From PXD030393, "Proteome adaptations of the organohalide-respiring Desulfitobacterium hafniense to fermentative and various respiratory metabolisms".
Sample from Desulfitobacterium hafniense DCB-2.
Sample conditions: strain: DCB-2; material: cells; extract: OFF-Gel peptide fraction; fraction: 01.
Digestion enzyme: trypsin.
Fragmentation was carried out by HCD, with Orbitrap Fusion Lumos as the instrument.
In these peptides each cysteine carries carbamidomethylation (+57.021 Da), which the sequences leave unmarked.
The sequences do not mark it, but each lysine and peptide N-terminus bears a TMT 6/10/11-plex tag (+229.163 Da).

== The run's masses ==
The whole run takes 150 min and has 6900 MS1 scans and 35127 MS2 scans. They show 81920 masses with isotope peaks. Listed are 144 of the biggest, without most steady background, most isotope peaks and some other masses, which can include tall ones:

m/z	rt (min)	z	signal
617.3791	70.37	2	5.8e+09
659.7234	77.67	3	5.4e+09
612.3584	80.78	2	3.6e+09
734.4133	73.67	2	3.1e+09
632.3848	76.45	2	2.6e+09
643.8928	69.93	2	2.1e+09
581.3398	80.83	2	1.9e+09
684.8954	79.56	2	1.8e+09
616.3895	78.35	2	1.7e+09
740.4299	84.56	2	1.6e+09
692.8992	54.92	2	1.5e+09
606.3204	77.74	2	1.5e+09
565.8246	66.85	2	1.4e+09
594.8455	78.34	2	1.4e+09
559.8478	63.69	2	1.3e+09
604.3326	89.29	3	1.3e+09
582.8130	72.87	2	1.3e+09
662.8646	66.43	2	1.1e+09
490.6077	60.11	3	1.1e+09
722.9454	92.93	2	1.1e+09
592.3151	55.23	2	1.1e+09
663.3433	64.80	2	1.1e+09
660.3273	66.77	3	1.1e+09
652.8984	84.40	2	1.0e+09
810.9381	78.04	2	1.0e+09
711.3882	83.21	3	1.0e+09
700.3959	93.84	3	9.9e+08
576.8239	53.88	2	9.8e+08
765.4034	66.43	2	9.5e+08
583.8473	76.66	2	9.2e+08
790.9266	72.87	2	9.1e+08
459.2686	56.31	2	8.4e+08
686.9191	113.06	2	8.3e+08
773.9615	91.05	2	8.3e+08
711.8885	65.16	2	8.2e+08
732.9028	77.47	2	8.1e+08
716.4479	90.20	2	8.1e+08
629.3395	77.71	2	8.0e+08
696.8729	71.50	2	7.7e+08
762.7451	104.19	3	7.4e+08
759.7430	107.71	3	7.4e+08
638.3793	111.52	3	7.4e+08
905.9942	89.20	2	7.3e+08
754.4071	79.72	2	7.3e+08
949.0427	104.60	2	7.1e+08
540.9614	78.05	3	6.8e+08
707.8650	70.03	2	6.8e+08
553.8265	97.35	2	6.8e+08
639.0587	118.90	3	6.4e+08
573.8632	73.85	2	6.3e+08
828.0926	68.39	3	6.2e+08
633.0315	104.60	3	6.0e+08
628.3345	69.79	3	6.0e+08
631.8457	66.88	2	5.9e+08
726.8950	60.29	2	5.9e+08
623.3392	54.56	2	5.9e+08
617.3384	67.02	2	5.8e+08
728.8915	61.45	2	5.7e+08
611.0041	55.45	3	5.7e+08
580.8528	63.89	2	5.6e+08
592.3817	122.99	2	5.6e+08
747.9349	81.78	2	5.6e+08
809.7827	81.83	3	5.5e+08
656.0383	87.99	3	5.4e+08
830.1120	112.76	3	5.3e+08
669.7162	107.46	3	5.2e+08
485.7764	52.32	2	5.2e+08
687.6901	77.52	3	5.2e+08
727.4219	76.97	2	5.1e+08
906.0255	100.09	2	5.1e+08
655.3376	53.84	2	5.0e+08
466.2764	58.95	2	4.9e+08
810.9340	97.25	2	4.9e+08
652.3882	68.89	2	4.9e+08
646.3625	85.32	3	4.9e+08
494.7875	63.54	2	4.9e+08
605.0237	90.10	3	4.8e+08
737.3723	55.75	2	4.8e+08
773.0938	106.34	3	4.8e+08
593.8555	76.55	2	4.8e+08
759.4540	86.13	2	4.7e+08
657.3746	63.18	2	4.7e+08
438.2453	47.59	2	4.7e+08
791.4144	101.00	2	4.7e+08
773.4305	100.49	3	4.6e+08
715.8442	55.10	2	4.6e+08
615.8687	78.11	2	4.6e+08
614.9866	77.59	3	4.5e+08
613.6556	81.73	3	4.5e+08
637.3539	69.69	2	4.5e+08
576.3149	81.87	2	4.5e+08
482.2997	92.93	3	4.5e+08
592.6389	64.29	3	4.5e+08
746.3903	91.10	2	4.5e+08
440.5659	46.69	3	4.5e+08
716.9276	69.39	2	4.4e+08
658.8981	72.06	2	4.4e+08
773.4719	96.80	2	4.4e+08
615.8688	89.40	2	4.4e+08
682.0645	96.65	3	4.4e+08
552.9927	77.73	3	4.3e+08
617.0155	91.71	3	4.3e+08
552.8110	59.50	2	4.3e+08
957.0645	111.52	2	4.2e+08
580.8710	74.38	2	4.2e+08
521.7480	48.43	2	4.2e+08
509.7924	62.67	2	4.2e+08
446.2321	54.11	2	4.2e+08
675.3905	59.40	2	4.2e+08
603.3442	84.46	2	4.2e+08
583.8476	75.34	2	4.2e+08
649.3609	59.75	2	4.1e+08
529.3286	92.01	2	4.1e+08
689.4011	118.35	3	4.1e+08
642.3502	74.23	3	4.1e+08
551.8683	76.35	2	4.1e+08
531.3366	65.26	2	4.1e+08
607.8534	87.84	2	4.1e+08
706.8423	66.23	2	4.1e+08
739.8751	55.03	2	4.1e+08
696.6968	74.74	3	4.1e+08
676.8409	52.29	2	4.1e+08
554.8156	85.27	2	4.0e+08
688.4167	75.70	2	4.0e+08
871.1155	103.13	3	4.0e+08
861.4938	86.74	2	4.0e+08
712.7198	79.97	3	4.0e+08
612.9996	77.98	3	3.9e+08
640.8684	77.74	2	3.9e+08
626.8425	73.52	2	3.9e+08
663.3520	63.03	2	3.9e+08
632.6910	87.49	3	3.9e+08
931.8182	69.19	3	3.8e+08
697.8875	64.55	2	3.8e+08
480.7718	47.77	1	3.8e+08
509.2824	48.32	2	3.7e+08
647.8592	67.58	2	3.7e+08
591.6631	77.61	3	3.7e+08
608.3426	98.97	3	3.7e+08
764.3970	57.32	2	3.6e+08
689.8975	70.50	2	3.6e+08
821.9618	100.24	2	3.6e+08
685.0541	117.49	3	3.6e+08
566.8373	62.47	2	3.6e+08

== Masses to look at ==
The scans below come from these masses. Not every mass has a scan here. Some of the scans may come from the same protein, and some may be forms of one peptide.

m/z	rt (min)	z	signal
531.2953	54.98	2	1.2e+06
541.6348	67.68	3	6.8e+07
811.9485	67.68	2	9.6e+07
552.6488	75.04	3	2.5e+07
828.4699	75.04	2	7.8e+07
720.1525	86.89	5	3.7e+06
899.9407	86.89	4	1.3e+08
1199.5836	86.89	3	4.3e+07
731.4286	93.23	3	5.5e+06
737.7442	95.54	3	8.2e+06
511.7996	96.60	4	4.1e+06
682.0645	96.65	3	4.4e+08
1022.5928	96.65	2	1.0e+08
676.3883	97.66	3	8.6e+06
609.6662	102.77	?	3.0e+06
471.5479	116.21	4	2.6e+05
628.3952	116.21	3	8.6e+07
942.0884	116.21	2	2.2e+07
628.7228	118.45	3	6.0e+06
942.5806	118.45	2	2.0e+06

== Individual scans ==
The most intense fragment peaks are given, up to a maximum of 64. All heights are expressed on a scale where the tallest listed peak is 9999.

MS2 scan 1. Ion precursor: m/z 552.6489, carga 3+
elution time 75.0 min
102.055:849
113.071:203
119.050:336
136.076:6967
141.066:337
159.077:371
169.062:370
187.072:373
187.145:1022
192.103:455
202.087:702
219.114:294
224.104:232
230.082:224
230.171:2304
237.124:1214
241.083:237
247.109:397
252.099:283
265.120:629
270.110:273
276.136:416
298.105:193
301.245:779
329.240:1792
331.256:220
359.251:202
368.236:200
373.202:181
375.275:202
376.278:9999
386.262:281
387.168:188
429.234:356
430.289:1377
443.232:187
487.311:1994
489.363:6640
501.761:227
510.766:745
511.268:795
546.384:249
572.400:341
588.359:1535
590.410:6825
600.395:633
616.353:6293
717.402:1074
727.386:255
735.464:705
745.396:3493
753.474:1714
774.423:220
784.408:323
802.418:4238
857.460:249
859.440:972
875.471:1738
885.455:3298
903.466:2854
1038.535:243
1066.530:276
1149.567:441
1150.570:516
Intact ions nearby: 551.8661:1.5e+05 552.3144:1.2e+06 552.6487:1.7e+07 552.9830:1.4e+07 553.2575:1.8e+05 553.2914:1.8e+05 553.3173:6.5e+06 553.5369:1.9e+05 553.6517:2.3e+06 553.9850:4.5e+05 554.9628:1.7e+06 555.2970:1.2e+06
Candidate sequences:
1. VTGEEGTYTIK	firm
Protein: Urocanate reductase (Dhaf_4309, B8FUP4)
Matched peaks:
ion	m/z
y1	376.28
Imm-Y	136.08
y3	590.41
y2	489.36
b4	616.35
b6	802.42
b5	745.40
b7-H2O	885.46
b7	903.47
intact tag	230.17
b3	487.31
b1	329.24
a7	875.47
y4	753.47
a4	588.36
b2	430.29
int. TY-CO	237.12
a5	717.40
Imm-E	102.06
a1	301.25
y4-H2O	735.46
int. TY	265.12
b9-H2O iso1	1150.57
b9-H2O	1149.57
int. TY-H2O	247.11
int. GE	187.07
int. TG	159.08
int. GE-H2O	169.06
y3-H2O	572.40
int. TG-H2O	141.07
b6-H2O	784.41
b8	1066.53
b5-H2O	727.39
a8	1038.54
a6	774.42
y1-NH3	359.25
y4-H2O^2	368.24

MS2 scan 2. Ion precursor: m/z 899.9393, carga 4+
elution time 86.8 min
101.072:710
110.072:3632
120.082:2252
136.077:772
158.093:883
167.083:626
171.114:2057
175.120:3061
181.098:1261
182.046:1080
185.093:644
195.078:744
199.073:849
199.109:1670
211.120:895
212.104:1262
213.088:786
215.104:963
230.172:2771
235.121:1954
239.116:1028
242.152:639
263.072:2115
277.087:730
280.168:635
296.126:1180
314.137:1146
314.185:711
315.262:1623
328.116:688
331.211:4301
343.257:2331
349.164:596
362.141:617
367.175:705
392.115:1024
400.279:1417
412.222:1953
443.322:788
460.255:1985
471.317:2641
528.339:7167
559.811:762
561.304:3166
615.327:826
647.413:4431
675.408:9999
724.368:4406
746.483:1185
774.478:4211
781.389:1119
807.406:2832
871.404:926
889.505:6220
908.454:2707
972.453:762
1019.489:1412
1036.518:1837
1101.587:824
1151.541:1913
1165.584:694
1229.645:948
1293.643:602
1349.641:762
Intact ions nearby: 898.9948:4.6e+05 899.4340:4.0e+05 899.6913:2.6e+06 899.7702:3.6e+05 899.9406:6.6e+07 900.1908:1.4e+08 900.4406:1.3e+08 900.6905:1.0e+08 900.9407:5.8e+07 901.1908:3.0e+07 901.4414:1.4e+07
Candidate sequences:
1. IGAGFVDM(ox)EQIQTHPTVNPTDQTM(ox)YTEGVR	firm
Protein: Urocanate reductase (Dhaf_4309, B8FUP4)
Matched peaks:
ion	m/z
b5	675.41
b4	528.34
b7	889.51
a5	647.41
y6	724.37
y3	331.21
b6	774.48
Imm-H	110.07
y5	561.30
y1	175.12
y7-CH4SO	807.41
intact tag	230.17
y8-CH4SO	908.45
b3	471.32
b1	343.26
Imm-F	120.08
int. DM(ox)	263.07
int. PT-CO	171.11
y4	460.26
int. HP	235.12
int. PTVN	412.22
y10-CH4SO	1151.54
y9-CH4SO	1036.52
int. PT	199.11
a1	315.26
b2	400.28
int. NP	212.10
int. PT-H2O	181.10
a6	746.48
int. PTD-H2O	296.13
int. PTD	314.14
int. TH	239.12
int. DM(ox)E	392.12
int. VD	215.10
b10-CH4SO	1229.65
y7	871.40
int. TH-CO	211.12
y1-NH3	158.09
b9-CH4SO	1101.59
a3	443.32
Imm-Y	136.08
y8	972.45
y12-CH4SO	1349.64
int. M(ox)E	277.09
y3-NH3	314.19
Imm-Q	101.07
int. QTH	367.18
b9	1165.58
int. QI	242.15
int. VDM(ox)	362.14
b10	1293.64
int. QTH-H2O	349.16

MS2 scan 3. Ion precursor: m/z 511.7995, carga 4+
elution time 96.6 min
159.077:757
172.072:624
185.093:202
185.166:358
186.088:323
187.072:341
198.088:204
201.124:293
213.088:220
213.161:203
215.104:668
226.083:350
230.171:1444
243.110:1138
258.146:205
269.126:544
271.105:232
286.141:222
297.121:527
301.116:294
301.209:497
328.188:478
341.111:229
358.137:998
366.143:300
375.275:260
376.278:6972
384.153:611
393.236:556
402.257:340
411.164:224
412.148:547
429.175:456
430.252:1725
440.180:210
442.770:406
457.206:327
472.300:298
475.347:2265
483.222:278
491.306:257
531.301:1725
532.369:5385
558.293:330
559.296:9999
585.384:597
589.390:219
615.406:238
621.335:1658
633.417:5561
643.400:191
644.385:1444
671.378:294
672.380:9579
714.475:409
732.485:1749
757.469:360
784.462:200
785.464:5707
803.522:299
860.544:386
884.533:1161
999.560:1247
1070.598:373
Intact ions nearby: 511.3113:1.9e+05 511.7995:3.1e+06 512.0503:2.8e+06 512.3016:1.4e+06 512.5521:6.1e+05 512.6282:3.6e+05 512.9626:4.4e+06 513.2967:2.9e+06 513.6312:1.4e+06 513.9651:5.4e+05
Candidate sequences:
1. AEEILVDANGAVTGVK	firm
Protein: Urocanate reductase (Dhaf_4309, B8FUP4)
Matched peaks:
ion	m/z
b3	559.30
b4	672.38
y1	376.28
b5	785.46
y4	633.42
y3	532.37
y2	475.35
y5	732.49
b2	430.25
a3	531.30
intact tag	230.17
a4	644.39
b7	999.56
b6	884.53
int. ANG	243.11
int. DANG	358.14
int. TG	159.08
int. VD	215.10
int. NG	172.07
b1	301.21
int. LVD	328.19
y5-H2O	714.48
y7	860.54
b8	1070.60
a5	757.47
int. LV-CO	185.17
int. DA	187.07
int. AN	186.09
y6	803.52
int. DAN	301.12
int. VT	201.12
y4-H2O	615.41
int. VDA	286.14
int. VTG	258.15
int. LV	213.16

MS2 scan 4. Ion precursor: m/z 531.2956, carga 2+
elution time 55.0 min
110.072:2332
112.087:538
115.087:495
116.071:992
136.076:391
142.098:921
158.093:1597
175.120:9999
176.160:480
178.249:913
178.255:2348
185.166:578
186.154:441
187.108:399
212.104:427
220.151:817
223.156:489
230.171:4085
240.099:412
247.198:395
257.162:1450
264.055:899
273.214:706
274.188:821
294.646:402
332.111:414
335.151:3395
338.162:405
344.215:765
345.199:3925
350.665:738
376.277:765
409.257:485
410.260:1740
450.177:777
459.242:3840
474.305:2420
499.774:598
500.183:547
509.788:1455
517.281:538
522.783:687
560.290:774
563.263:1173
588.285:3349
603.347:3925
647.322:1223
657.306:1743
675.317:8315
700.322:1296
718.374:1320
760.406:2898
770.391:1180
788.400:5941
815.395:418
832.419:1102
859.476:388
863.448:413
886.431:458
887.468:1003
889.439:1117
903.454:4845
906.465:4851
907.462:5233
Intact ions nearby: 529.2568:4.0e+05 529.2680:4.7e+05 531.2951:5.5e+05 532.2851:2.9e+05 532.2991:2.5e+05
Candidate sequences:
1. NDESLVR	firm
Protein: Urocanate reductase (Dhaf_4309, B8FUP4)
Matched peaks:
ion	m/z
y1	175.12
b4	675.32
b5	788.40
intact tag	230.17
y5	603.35
b2	459.24
b3	588.29
a5	760.41
y4	474.31
b4-H2O	657.31
y1-NH3	158.09
y2-NH3	257.16
y6	718.37
a4	647.32
b5-H2O	770.39
b6	887.47
y2	274.19
a3	560.29
b1	344.22
p-NH3^2	522.78
Imm-R-NH3	112.09
int. DES	332.11
a6	859.48

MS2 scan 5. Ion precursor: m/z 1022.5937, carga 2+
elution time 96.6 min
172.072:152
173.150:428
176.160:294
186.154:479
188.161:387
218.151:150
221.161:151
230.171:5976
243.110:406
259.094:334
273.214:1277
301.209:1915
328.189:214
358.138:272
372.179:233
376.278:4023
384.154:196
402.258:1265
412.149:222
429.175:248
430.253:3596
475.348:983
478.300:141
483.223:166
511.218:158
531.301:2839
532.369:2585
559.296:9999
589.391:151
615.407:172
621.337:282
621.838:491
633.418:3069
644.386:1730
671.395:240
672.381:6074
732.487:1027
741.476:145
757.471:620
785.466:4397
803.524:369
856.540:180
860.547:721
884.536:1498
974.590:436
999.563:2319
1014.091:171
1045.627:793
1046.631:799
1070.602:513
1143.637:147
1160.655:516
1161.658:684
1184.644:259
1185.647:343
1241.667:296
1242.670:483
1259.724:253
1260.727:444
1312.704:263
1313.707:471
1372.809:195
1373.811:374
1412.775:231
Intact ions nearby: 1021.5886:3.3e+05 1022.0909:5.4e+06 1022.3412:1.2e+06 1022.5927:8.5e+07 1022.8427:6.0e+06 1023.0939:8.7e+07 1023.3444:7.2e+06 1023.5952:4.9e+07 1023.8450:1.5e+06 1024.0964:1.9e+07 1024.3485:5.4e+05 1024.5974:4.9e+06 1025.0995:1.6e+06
The same neutral mass as scan 3, in a different charge state and at about the same time. Shared peaks include scan 3's b8, y1, y2, y3, y4, y5, y6 and y7.
Candidate sequences:
1. AEEILVDANGAVTGVK	firm
Protein: Urocanate reductase (Dhaf_4309, B8FUP4)
Matched peaks:
ion	m/z
b3	559.30
b4	672.38
intact tag	230.17
b5	785.47
y1	376.28
b2	430.25
y4	633.42
a3	531.30
y3	532.37
b7	999.56
b1	301.21
a4	644.39
b6	884.54
a1	273.21
a2	402.26
y5	732.49
y2	475.35
y9 iso1	1046.63
y9	1045.63
y7	860.55
y10 iso1	1161.66
a5	757.47
y10	1160.66
b8	1070.60
y8	974.59
int. ANG	243.11
y6	803.52
b9 iso1	1185.65
int. EE	259.09
b10	1241.67
int. DANG	358.14
b11	1312.70
b9	1184.64
y11	1259.72
int. EEI	372.18
int. LVD	328.19
y12	1372.81
a6	856.54
y4-H2O	615.41
p-NH3^2	1014.09
int. NG	172.07
y10-NH3	1143.64

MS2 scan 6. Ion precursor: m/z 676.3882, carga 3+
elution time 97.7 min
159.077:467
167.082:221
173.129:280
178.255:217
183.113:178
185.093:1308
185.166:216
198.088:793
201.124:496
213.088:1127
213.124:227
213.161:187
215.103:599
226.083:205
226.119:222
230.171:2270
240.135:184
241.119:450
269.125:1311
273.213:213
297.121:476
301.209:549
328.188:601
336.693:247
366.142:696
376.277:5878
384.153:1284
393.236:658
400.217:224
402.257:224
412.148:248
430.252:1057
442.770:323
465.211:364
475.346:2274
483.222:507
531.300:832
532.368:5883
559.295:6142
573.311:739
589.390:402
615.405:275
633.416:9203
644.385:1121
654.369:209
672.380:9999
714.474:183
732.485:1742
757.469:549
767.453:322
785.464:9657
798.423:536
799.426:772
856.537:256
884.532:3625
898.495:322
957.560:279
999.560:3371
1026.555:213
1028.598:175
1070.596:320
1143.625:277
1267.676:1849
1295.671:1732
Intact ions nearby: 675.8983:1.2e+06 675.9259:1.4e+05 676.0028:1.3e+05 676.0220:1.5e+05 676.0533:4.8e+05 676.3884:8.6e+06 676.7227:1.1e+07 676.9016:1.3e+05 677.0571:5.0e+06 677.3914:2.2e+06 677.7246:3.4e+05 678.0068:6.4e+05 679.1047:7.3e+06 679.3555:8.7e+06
Compared with scan 3, the neutral mass is about 17.03 Da lighter. The peaks in common include that scan's b6, b7, b8, y1, y2, y3, y4 and y5.
Candidate sequences:
1. AEEILVDAN(-nh3)GAVTGVK	fair
Protein: Urocanate reductase (Dhaf_4309, B8FUP4), if the peptide is right
Matched peaks:
ion	m/z
b4	672.38
b5	785.46
y4	633.42
b3	559.30
y3	532.37
y1	376.28
b6	884.53
b7	999.56
y2	475.35
intact tag	230.17
a11	1267.68
y5	732.49
b11	1295.67
a4	644.39
b2	430.25
a3	531.30
int. LVD	328.19
int. VD	215.10
b1	301.21
a5	757.47
int. VT	201.12
int. AN(-nh3)GA	297.12
int. TG	159.08
b5-H2O	767.45
b8	1070.60
int. VT-CO	173.13
y8	957.56
y10	1143.63
y4-H2O	615.41
a6	856.54
int. LV-CO	185.17
a1	273.21
b4-H2O	654.37
int. AN(-nh3)G	226.08
int. LV	213.16
y5-H2O	714.47
int. VT-H2O	183.11
y9	1028.60

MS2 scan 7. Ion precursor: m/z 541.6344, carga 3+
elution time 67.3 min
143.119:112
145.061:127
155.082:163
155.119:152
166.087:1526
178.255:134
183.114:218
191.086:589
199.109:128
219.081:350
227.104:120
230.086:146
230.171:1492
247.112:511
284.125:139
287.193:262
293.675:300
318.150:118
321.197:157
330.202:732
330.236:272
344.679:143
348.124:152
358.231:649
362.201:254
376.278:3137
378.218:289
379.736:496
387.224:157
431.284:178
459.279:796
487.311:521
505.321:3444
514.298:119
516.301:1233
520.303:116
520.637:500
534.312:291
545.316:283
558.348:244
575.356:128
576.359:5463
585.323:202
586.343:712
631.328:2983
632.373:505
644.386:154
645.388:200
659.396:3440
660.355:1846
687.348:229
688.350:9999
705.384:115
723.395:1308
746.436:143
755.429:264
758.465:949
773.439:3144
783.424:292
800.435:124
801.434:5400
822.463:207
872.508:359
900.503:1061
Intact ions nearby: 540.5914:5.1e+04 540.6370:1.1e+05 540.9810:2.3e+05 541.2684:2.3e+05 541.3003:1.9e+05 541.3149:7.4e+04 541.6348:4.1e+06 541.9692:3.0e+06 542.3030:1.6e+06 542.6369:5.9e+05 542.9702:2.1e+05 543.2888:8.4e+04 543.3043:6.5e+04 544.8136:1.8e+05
Candidate sequences:
1. GATGDGIVM(ox)AEK	firm
Protein: Urocanate reductase (Dhaf_4309, B8FUP4)
Matched peaks:
ion	m/z
b6	688.35
y3	576.36
b7	801.43
y2	505.32
y4-CH4SO	659.40
a7	773.44
y1	376.28
b5	631.33
a6	660.36
intact tag	230.17
y4	723.40
b4	516.30
b8	900.50
y5-CH4SO	758.47
b3	459.28
y4-CH4SO^2	330.20
b2	358.23
int. M(ox)A-CO	191.09
y2-H2O	487.31
int. VM(ox)	247.11
a8	872.51
int. M(ox)A	219.08
b7-H2O	783.42
a2	330.24
b1	287.19
y4^2	362.20
y3-H2O	558.35
y5	822.46
a3	431.28
int. M(ox)AE	348.12
int. VM(ox)A	318.15
p-CH4SO^3	520.30
y4-H2O	705.38

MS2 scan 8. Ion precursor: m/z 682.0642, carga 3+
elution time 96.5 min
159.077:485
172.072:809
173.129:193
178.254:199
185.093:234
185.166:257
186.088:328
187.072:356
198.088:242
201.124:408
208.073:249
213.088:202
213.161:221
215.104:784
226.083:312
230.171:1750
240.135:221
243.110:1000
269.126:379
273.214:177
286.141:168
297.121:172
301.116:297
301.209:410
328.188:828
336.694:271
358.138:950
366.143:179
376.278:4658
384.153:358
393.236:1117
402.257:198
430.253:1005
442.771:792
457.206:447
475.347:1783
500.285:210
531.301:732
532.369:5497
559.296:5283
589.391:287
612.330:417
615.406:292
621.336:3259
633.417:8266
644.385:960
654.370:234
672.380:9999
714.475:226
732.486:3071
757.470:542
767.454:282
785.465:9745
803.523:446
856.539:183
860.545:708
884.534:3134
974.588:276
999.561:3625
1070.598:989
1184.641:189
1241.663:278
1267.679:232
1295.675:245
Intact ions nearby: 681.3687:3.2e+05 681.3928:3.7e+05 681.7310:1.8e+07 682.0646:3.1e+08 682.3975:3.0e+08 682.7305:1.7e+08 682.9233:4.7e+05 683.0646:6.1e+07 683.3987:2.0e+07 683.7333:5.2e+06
Same neutral mass as scan 3, at another charge and at about the same time. Shared peaks include that scan's b8, y1, y2, y3, y4, y5, y6 and y7.
Candidate sequences:
1. AEEILVDANGAVTGVK	firm
Protein: Urocanate reductase (Dhaf_4309, B8FUP4)
Matched peaks:
ion	m/z
b4	672.38
b5	785.47
y4	633.42
y3	532.37
b3	559.30
y1	376.28
b7	999.56
b6	884.53
y5	732.49
y2	475.35
intact tag	230.17
b2	430.25
int. ANG	243.11
b8	1070.60
a4	644.39
int. DANG	358.14
int. LVD	328.19
int. NG	172.07
int. VD	215.10
a3	531.30
y7	860.55
a5	757.47
int. TG	159.08
y6	803.52
b1	301.21
int. VT	201.12
int. DA	187.07
int. AN	186.09
int. DAN	301.12
y4-H2O	615.41
b5-H2O	767.45
b10	1241.66
y8	974.59
int. LV-CO	185.17
b11-NH3	1295.68
b4-H2O	654.37
y5-H2O	714.48
int. LV	213.16
int. VT-CO	173.13
b9	1184.64
a6	856.54
a1	273.21
int. VDA	286.14

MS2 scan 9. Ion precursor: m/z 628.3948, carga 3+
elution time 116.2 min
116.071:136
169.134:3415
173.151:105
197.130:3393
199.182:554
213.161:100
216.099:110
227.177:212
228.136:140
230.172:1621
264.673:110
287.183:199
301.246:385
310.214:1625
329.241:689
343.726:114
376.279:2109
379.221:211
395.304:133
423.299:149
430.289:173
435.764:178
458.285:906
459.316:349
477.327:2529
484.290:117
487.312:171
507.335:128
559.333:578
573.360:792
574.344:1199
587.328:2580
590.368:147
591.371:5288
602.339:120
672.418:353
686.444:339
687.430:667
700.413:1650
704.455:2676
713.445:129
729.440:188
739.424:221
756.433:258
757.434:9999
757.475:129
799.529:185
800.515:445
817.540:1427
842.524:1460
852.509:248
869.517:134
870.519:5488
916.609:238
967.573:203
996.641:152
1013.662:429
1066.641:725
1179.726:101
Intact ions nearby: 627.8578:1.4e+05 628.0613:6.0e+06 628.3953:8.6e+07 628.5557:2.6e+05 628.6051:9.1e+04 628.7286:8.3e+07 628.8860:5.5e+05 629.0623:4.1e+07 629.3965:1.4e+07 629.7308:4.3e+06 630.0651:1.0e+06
Candidate sequences:
1. VEELGIPVLLNTK	firm
Protein: Urocanate reductase (Dhaf_4309, B8FUP4)
Matched peaks:
ion	m/z
b5	757.43
b6	870.52
y3	591.37
int. PV-CO	169.13
int. PV	197.13
y4	704.46
b3	587.33
y2	477.33
y1	376.28
b4	700.41
int. IPV	310.21
intact tag	230.17
a6	842.52
y5	817.54
y3-NH3	574.34
b2	458.29
y3-H2O	573.36
b8	1066.64
b1	329.24
y4-NH3	687.43
a3	559.33
int. LL-CO	199.18
y5-NH3	800.52
y7	1013.66
a1	301.25
a4	672.42
y2-H2O	459.32
y4-H2O	686.44
b6-H2O	852.51
y6	916.61
b5-H2O	739.42
int. LL	227.18
b7	967.57
y3-H2O^2	287.18
a5	729.44
y5-H2O	799.53
a2	430.29
y7-NH3	996.64
int. IPVL	423.30
int. LN	228.14
y7^2	507.34
y4-H2O^2	343.73
int. NT	216.10
b9	1179.73
int. VL	213.16

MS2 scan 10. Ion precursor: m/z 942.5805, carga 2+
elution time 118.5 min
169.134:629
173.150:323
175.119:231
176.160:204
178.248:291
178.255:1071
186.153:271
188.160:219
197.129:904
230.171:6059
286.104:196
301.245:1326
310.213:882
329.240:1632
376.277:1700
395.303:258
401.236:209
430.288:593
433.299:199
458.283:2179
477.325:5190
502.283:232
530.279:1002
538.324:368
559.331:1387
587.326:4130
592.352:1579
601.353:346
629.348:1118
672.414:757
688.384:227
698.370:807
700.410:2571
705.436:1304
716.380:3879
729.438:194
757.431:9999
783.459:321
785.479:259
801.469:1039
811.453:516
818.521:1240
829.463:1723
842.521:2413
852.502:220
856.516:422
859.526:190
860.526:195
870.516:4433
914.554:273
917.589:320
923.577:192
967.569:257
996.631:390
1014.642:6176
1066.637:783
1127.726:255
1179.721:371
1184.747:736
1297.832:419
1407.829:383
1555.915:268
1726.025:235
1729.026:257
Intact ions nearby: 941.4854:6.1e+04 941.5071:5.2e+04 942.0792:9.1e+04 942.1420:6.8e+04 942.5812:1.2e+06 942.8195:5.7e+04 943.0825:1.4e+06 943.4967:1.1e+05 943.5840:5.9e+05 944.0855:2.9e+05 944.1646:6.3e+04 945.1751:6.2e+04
Compared with scan 9, the neutral mass is about 0.98 Da heavier. Shared peaks include that scan's b4, b5, b6, b7, b8, b9, y1 and y2. Shifted by that mass: that scan's y3 to 592.35, y4 to 705.44, y5 to 818.52, y6 to 917.59, y7 to 1014.64.
Candidate sequences:
1. VEELGIPVLLN(deam)TK	firm
Protein: Urocanate reductase (Dhaf_4309, B8FUP4)
Matched peaks:
ion	m/z
b5	757.43
y7	1014.64
intact tag	230.17
y2	477.33
b6	870.52
b3	587.33
b4	700.41
a6	842.52
b2	458.28
y1	376.28
b1	329.24
y3	592.35
a3	559.33
a1	301.25
y4	705.44
y5	818.52
int. PV	197.13
int. IPV	310.21
b8	1066.64
a4	672.41
y9	1184.75
int. PV-CO	169.13
a2	430.29
y10	1297.83
y7-H2O	996.63
b11	1407.83
b9	1179.72
int. PVLLN(deam)	538.32
y6	917.59
y12	1555.92
b7	967.57
y8	1127.73
b6-H2O	852.50
a5	729.44

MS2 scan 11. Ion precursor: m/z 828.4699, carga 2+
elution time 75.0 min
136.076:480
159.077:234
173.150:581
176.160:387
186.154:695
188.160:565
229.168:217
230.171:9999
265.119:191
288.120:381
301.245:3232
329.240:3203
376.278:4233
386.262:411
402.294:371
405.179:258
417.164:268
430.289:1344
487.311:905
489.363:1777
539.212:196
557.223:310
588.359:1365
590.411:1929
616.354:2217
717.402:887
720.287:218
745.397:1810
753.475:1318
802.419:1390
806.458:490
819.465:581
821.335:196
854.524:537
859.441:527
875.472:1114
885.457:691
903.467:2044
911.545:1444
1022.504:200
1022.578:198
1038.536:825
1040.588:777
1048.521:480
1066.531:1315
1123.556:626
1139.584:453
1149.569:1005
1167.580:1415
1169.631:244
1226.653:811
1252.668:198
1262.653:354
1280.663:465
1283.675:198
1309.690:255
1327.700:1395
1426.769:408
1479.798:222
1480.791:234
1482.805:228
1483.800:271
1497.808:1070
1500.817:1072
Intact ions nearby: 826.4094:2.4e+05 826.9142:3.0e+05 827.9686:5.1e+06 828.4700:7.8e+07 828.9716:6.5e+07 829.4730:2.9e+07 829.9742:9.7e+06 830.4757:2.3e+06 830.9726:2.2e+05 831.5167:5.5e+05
Same neutral mass as scan 1, in a different charge state and at about the same time. Recurring here: scan 1's b5, b6, b7, b8, y1, y2, y3 and y4.
Candidate sequences:
1. VTGEEGTYTIK	firm
Protein: Urocanate reductase (Dhaf_4309, B8FUP4)
Matched peaks:
ion	m/z
intact tag	230.17
y1	376.28
a1	301.25
b1	329.24
b4	616.35
b7	903.47
y3	590.41
b5	745.40
y2	489.36
y6	911.55
b9	1167.58
y10	1327.70
b6	802.42
a4	588.36
b2	430.29
y4	753.48
b8	1066.53
a7	875.47
b9-H2O	1149.57
b3	487.31
a5	717.40
a8	1038.54
y9	1226.65
y7	1040.59
b7-H2O	885.46
p-H2O^2	819.47
y5	854.52
Imm-Y	136.08
b8-H2O	1048.52
b10	1280.66
a9	1139.58
int. TGE	288.12
a2	402.29
b10-H2O	1262.65
int. TGEE	417.16
y10-H2O	1309.69
y8	1169.63
int. TG	159.08
y7-H2O	1022.58
a10	1252.67
int. TY	265.12

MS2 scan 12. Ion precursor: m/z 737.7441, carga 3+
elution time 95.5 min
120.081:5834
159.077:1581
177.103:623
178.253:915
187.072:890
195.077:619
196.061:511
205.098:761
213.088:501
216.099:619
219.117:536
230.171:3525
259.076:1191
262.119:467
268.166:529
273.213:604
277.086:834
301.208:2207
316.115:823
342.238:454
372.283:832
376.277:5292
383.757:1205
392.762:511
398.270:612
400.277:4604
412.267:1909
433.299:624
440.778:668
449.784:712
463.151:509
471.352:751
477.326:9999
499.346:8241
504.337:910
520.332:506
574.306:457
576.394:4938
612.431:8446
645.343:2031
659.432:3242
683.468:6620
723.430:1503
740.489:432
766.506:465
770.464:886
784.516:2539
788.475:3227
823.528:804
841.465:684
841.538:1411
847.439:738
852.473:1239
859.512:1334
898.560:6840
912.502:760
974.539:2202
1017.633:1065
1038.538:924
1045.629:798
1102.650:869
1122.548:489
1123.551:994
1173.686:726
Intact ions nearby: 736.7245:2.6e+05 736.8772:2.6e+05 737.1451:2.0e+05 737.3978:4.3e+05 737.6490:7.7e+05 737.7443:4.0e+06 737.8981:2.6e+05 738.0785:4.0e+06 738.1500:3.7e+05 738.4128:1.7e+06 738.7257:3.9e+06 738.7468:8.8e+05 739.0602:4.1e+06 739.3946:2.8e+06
Candidate sequences:
1. AVVLATGGFGAN(deam)AEM(ox)VTK	good
Protein: Urocanate reductase (Dhaf_4309, B8FUP4)
Matched peaks:
ion	m/z
y2	477.33
b4	612.43
b3	499.35
b8	898.56
b5	683.47
Imm-F	120.08
y1	376.28
y3	576.39
b2	400.28
intact tag	230.17
y4-CH4SO	659.43
y5-CH4SO	788.48
b6	784.52
b1	301.21
y7-CH4SO	974.54
int. TG	159.08
y4	723.43
b7	841.54
y6-CH4SO	859.51
y5	852.47
int. EM(ox)-H2O	259.08
a9	1017.63
y7	1038.54
int. AN(deam)	187.07
b10	1102.65
int. EM(ox)	277.09
a2	372.28
int. N(deam)AE	316.12
b7-H2O	823.53
b9	1045.63
int. GF	205.10
a3	471.35
b11	1173.69
int. GF-CO	177.10
int. TGG	216.10
a1	273.21
int. N(deam)AEM(ox)	463.15
int. GGF	262.12
b6-H2O	766.51

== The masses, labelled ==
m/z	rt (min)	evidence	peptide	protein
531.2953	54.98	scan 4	NDESLVR	Urocanate reductase (B8FUP4)
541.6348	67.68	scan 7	GATGDGIVM(ox)AEK	Urocanate reductase (B8FUP4)
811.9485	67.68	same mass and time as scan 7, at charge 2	GATGDGIVM(ox)AEK	Urocanate reductase (B8FUP4)
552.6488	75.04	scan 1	VTGEEGTYTIK	Urocanate reductase (B8FUP4)
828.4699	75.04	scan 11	VTGEEGTYTIK	Urocanate reductase (B8FUP4)
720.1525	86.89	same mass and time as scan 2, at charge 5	IGAGFVDM(ox)EQIQTHPTVNPTDQTM(ox)YTEGVR	Urocanate reductase (B8FUP4)
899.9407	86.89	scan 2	IGAGFVDM(ox)EQIQTHPTVNPTDQTM(ox)YTEGVR	Urocanate reductase (B8FUP4)
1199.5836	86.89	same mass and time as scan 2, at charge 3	IGAGFVDM(ox)EQIQTHPTVNPTDQTM(ox)YTEGVR	Urocanate reductase (B8FUP4)
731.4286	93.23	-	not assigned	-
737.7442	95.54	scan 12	AVVLATGGFGAN(deam)AEM(ox)VTK	Urocanate reductase (B8FUP4)
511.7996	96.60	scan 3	AEEILVDANGAVTGVK	Urocanate reductase (B8FUP4)
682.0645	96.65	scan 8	AEEILVDANGAVTGVK	Urocanate reductase (B8FUP4)
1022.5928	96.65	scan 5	AEEILVDANGAVTGVK	Urocanate reductase (B8FUP4)
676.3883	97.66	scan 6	AEEILVDAN(-nh3)GAVTGVK (uncertain)	Urocanate reductase (B8FUP4), if the peptide is right
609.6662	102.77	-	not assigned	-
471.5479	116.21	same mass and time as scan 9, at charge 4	VEELGIPVLLNTK	Urocanate reductase (B8FUP4)
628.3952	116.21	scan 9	VEELGIPVLLNTK	Urocanate reductase (B8FUP4)
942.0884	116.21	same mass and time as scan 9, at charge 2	VEELGIPVLLNTK	Urocanate reductase (B8FUP4)
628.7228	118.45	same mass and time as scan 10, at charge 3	VEELGIPVLLN(deam)TK	Urocanate reductase (B8FUP4)
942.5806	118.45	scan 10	VEELGIPVLLN(deam)TK	Urocanate reductase (B8FUP4)

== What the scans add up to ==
- Scans 1, 2, 3, 4, 5, 7, 8, 9, 10, 11 and 12: 7 peptides of Urocanate reductase (Dhaf_4309, B8FUP4). These scans cover residues 121-127, 182-221, 224-241 and 256-297 of its 598 residues. Scan 6 may belong here too.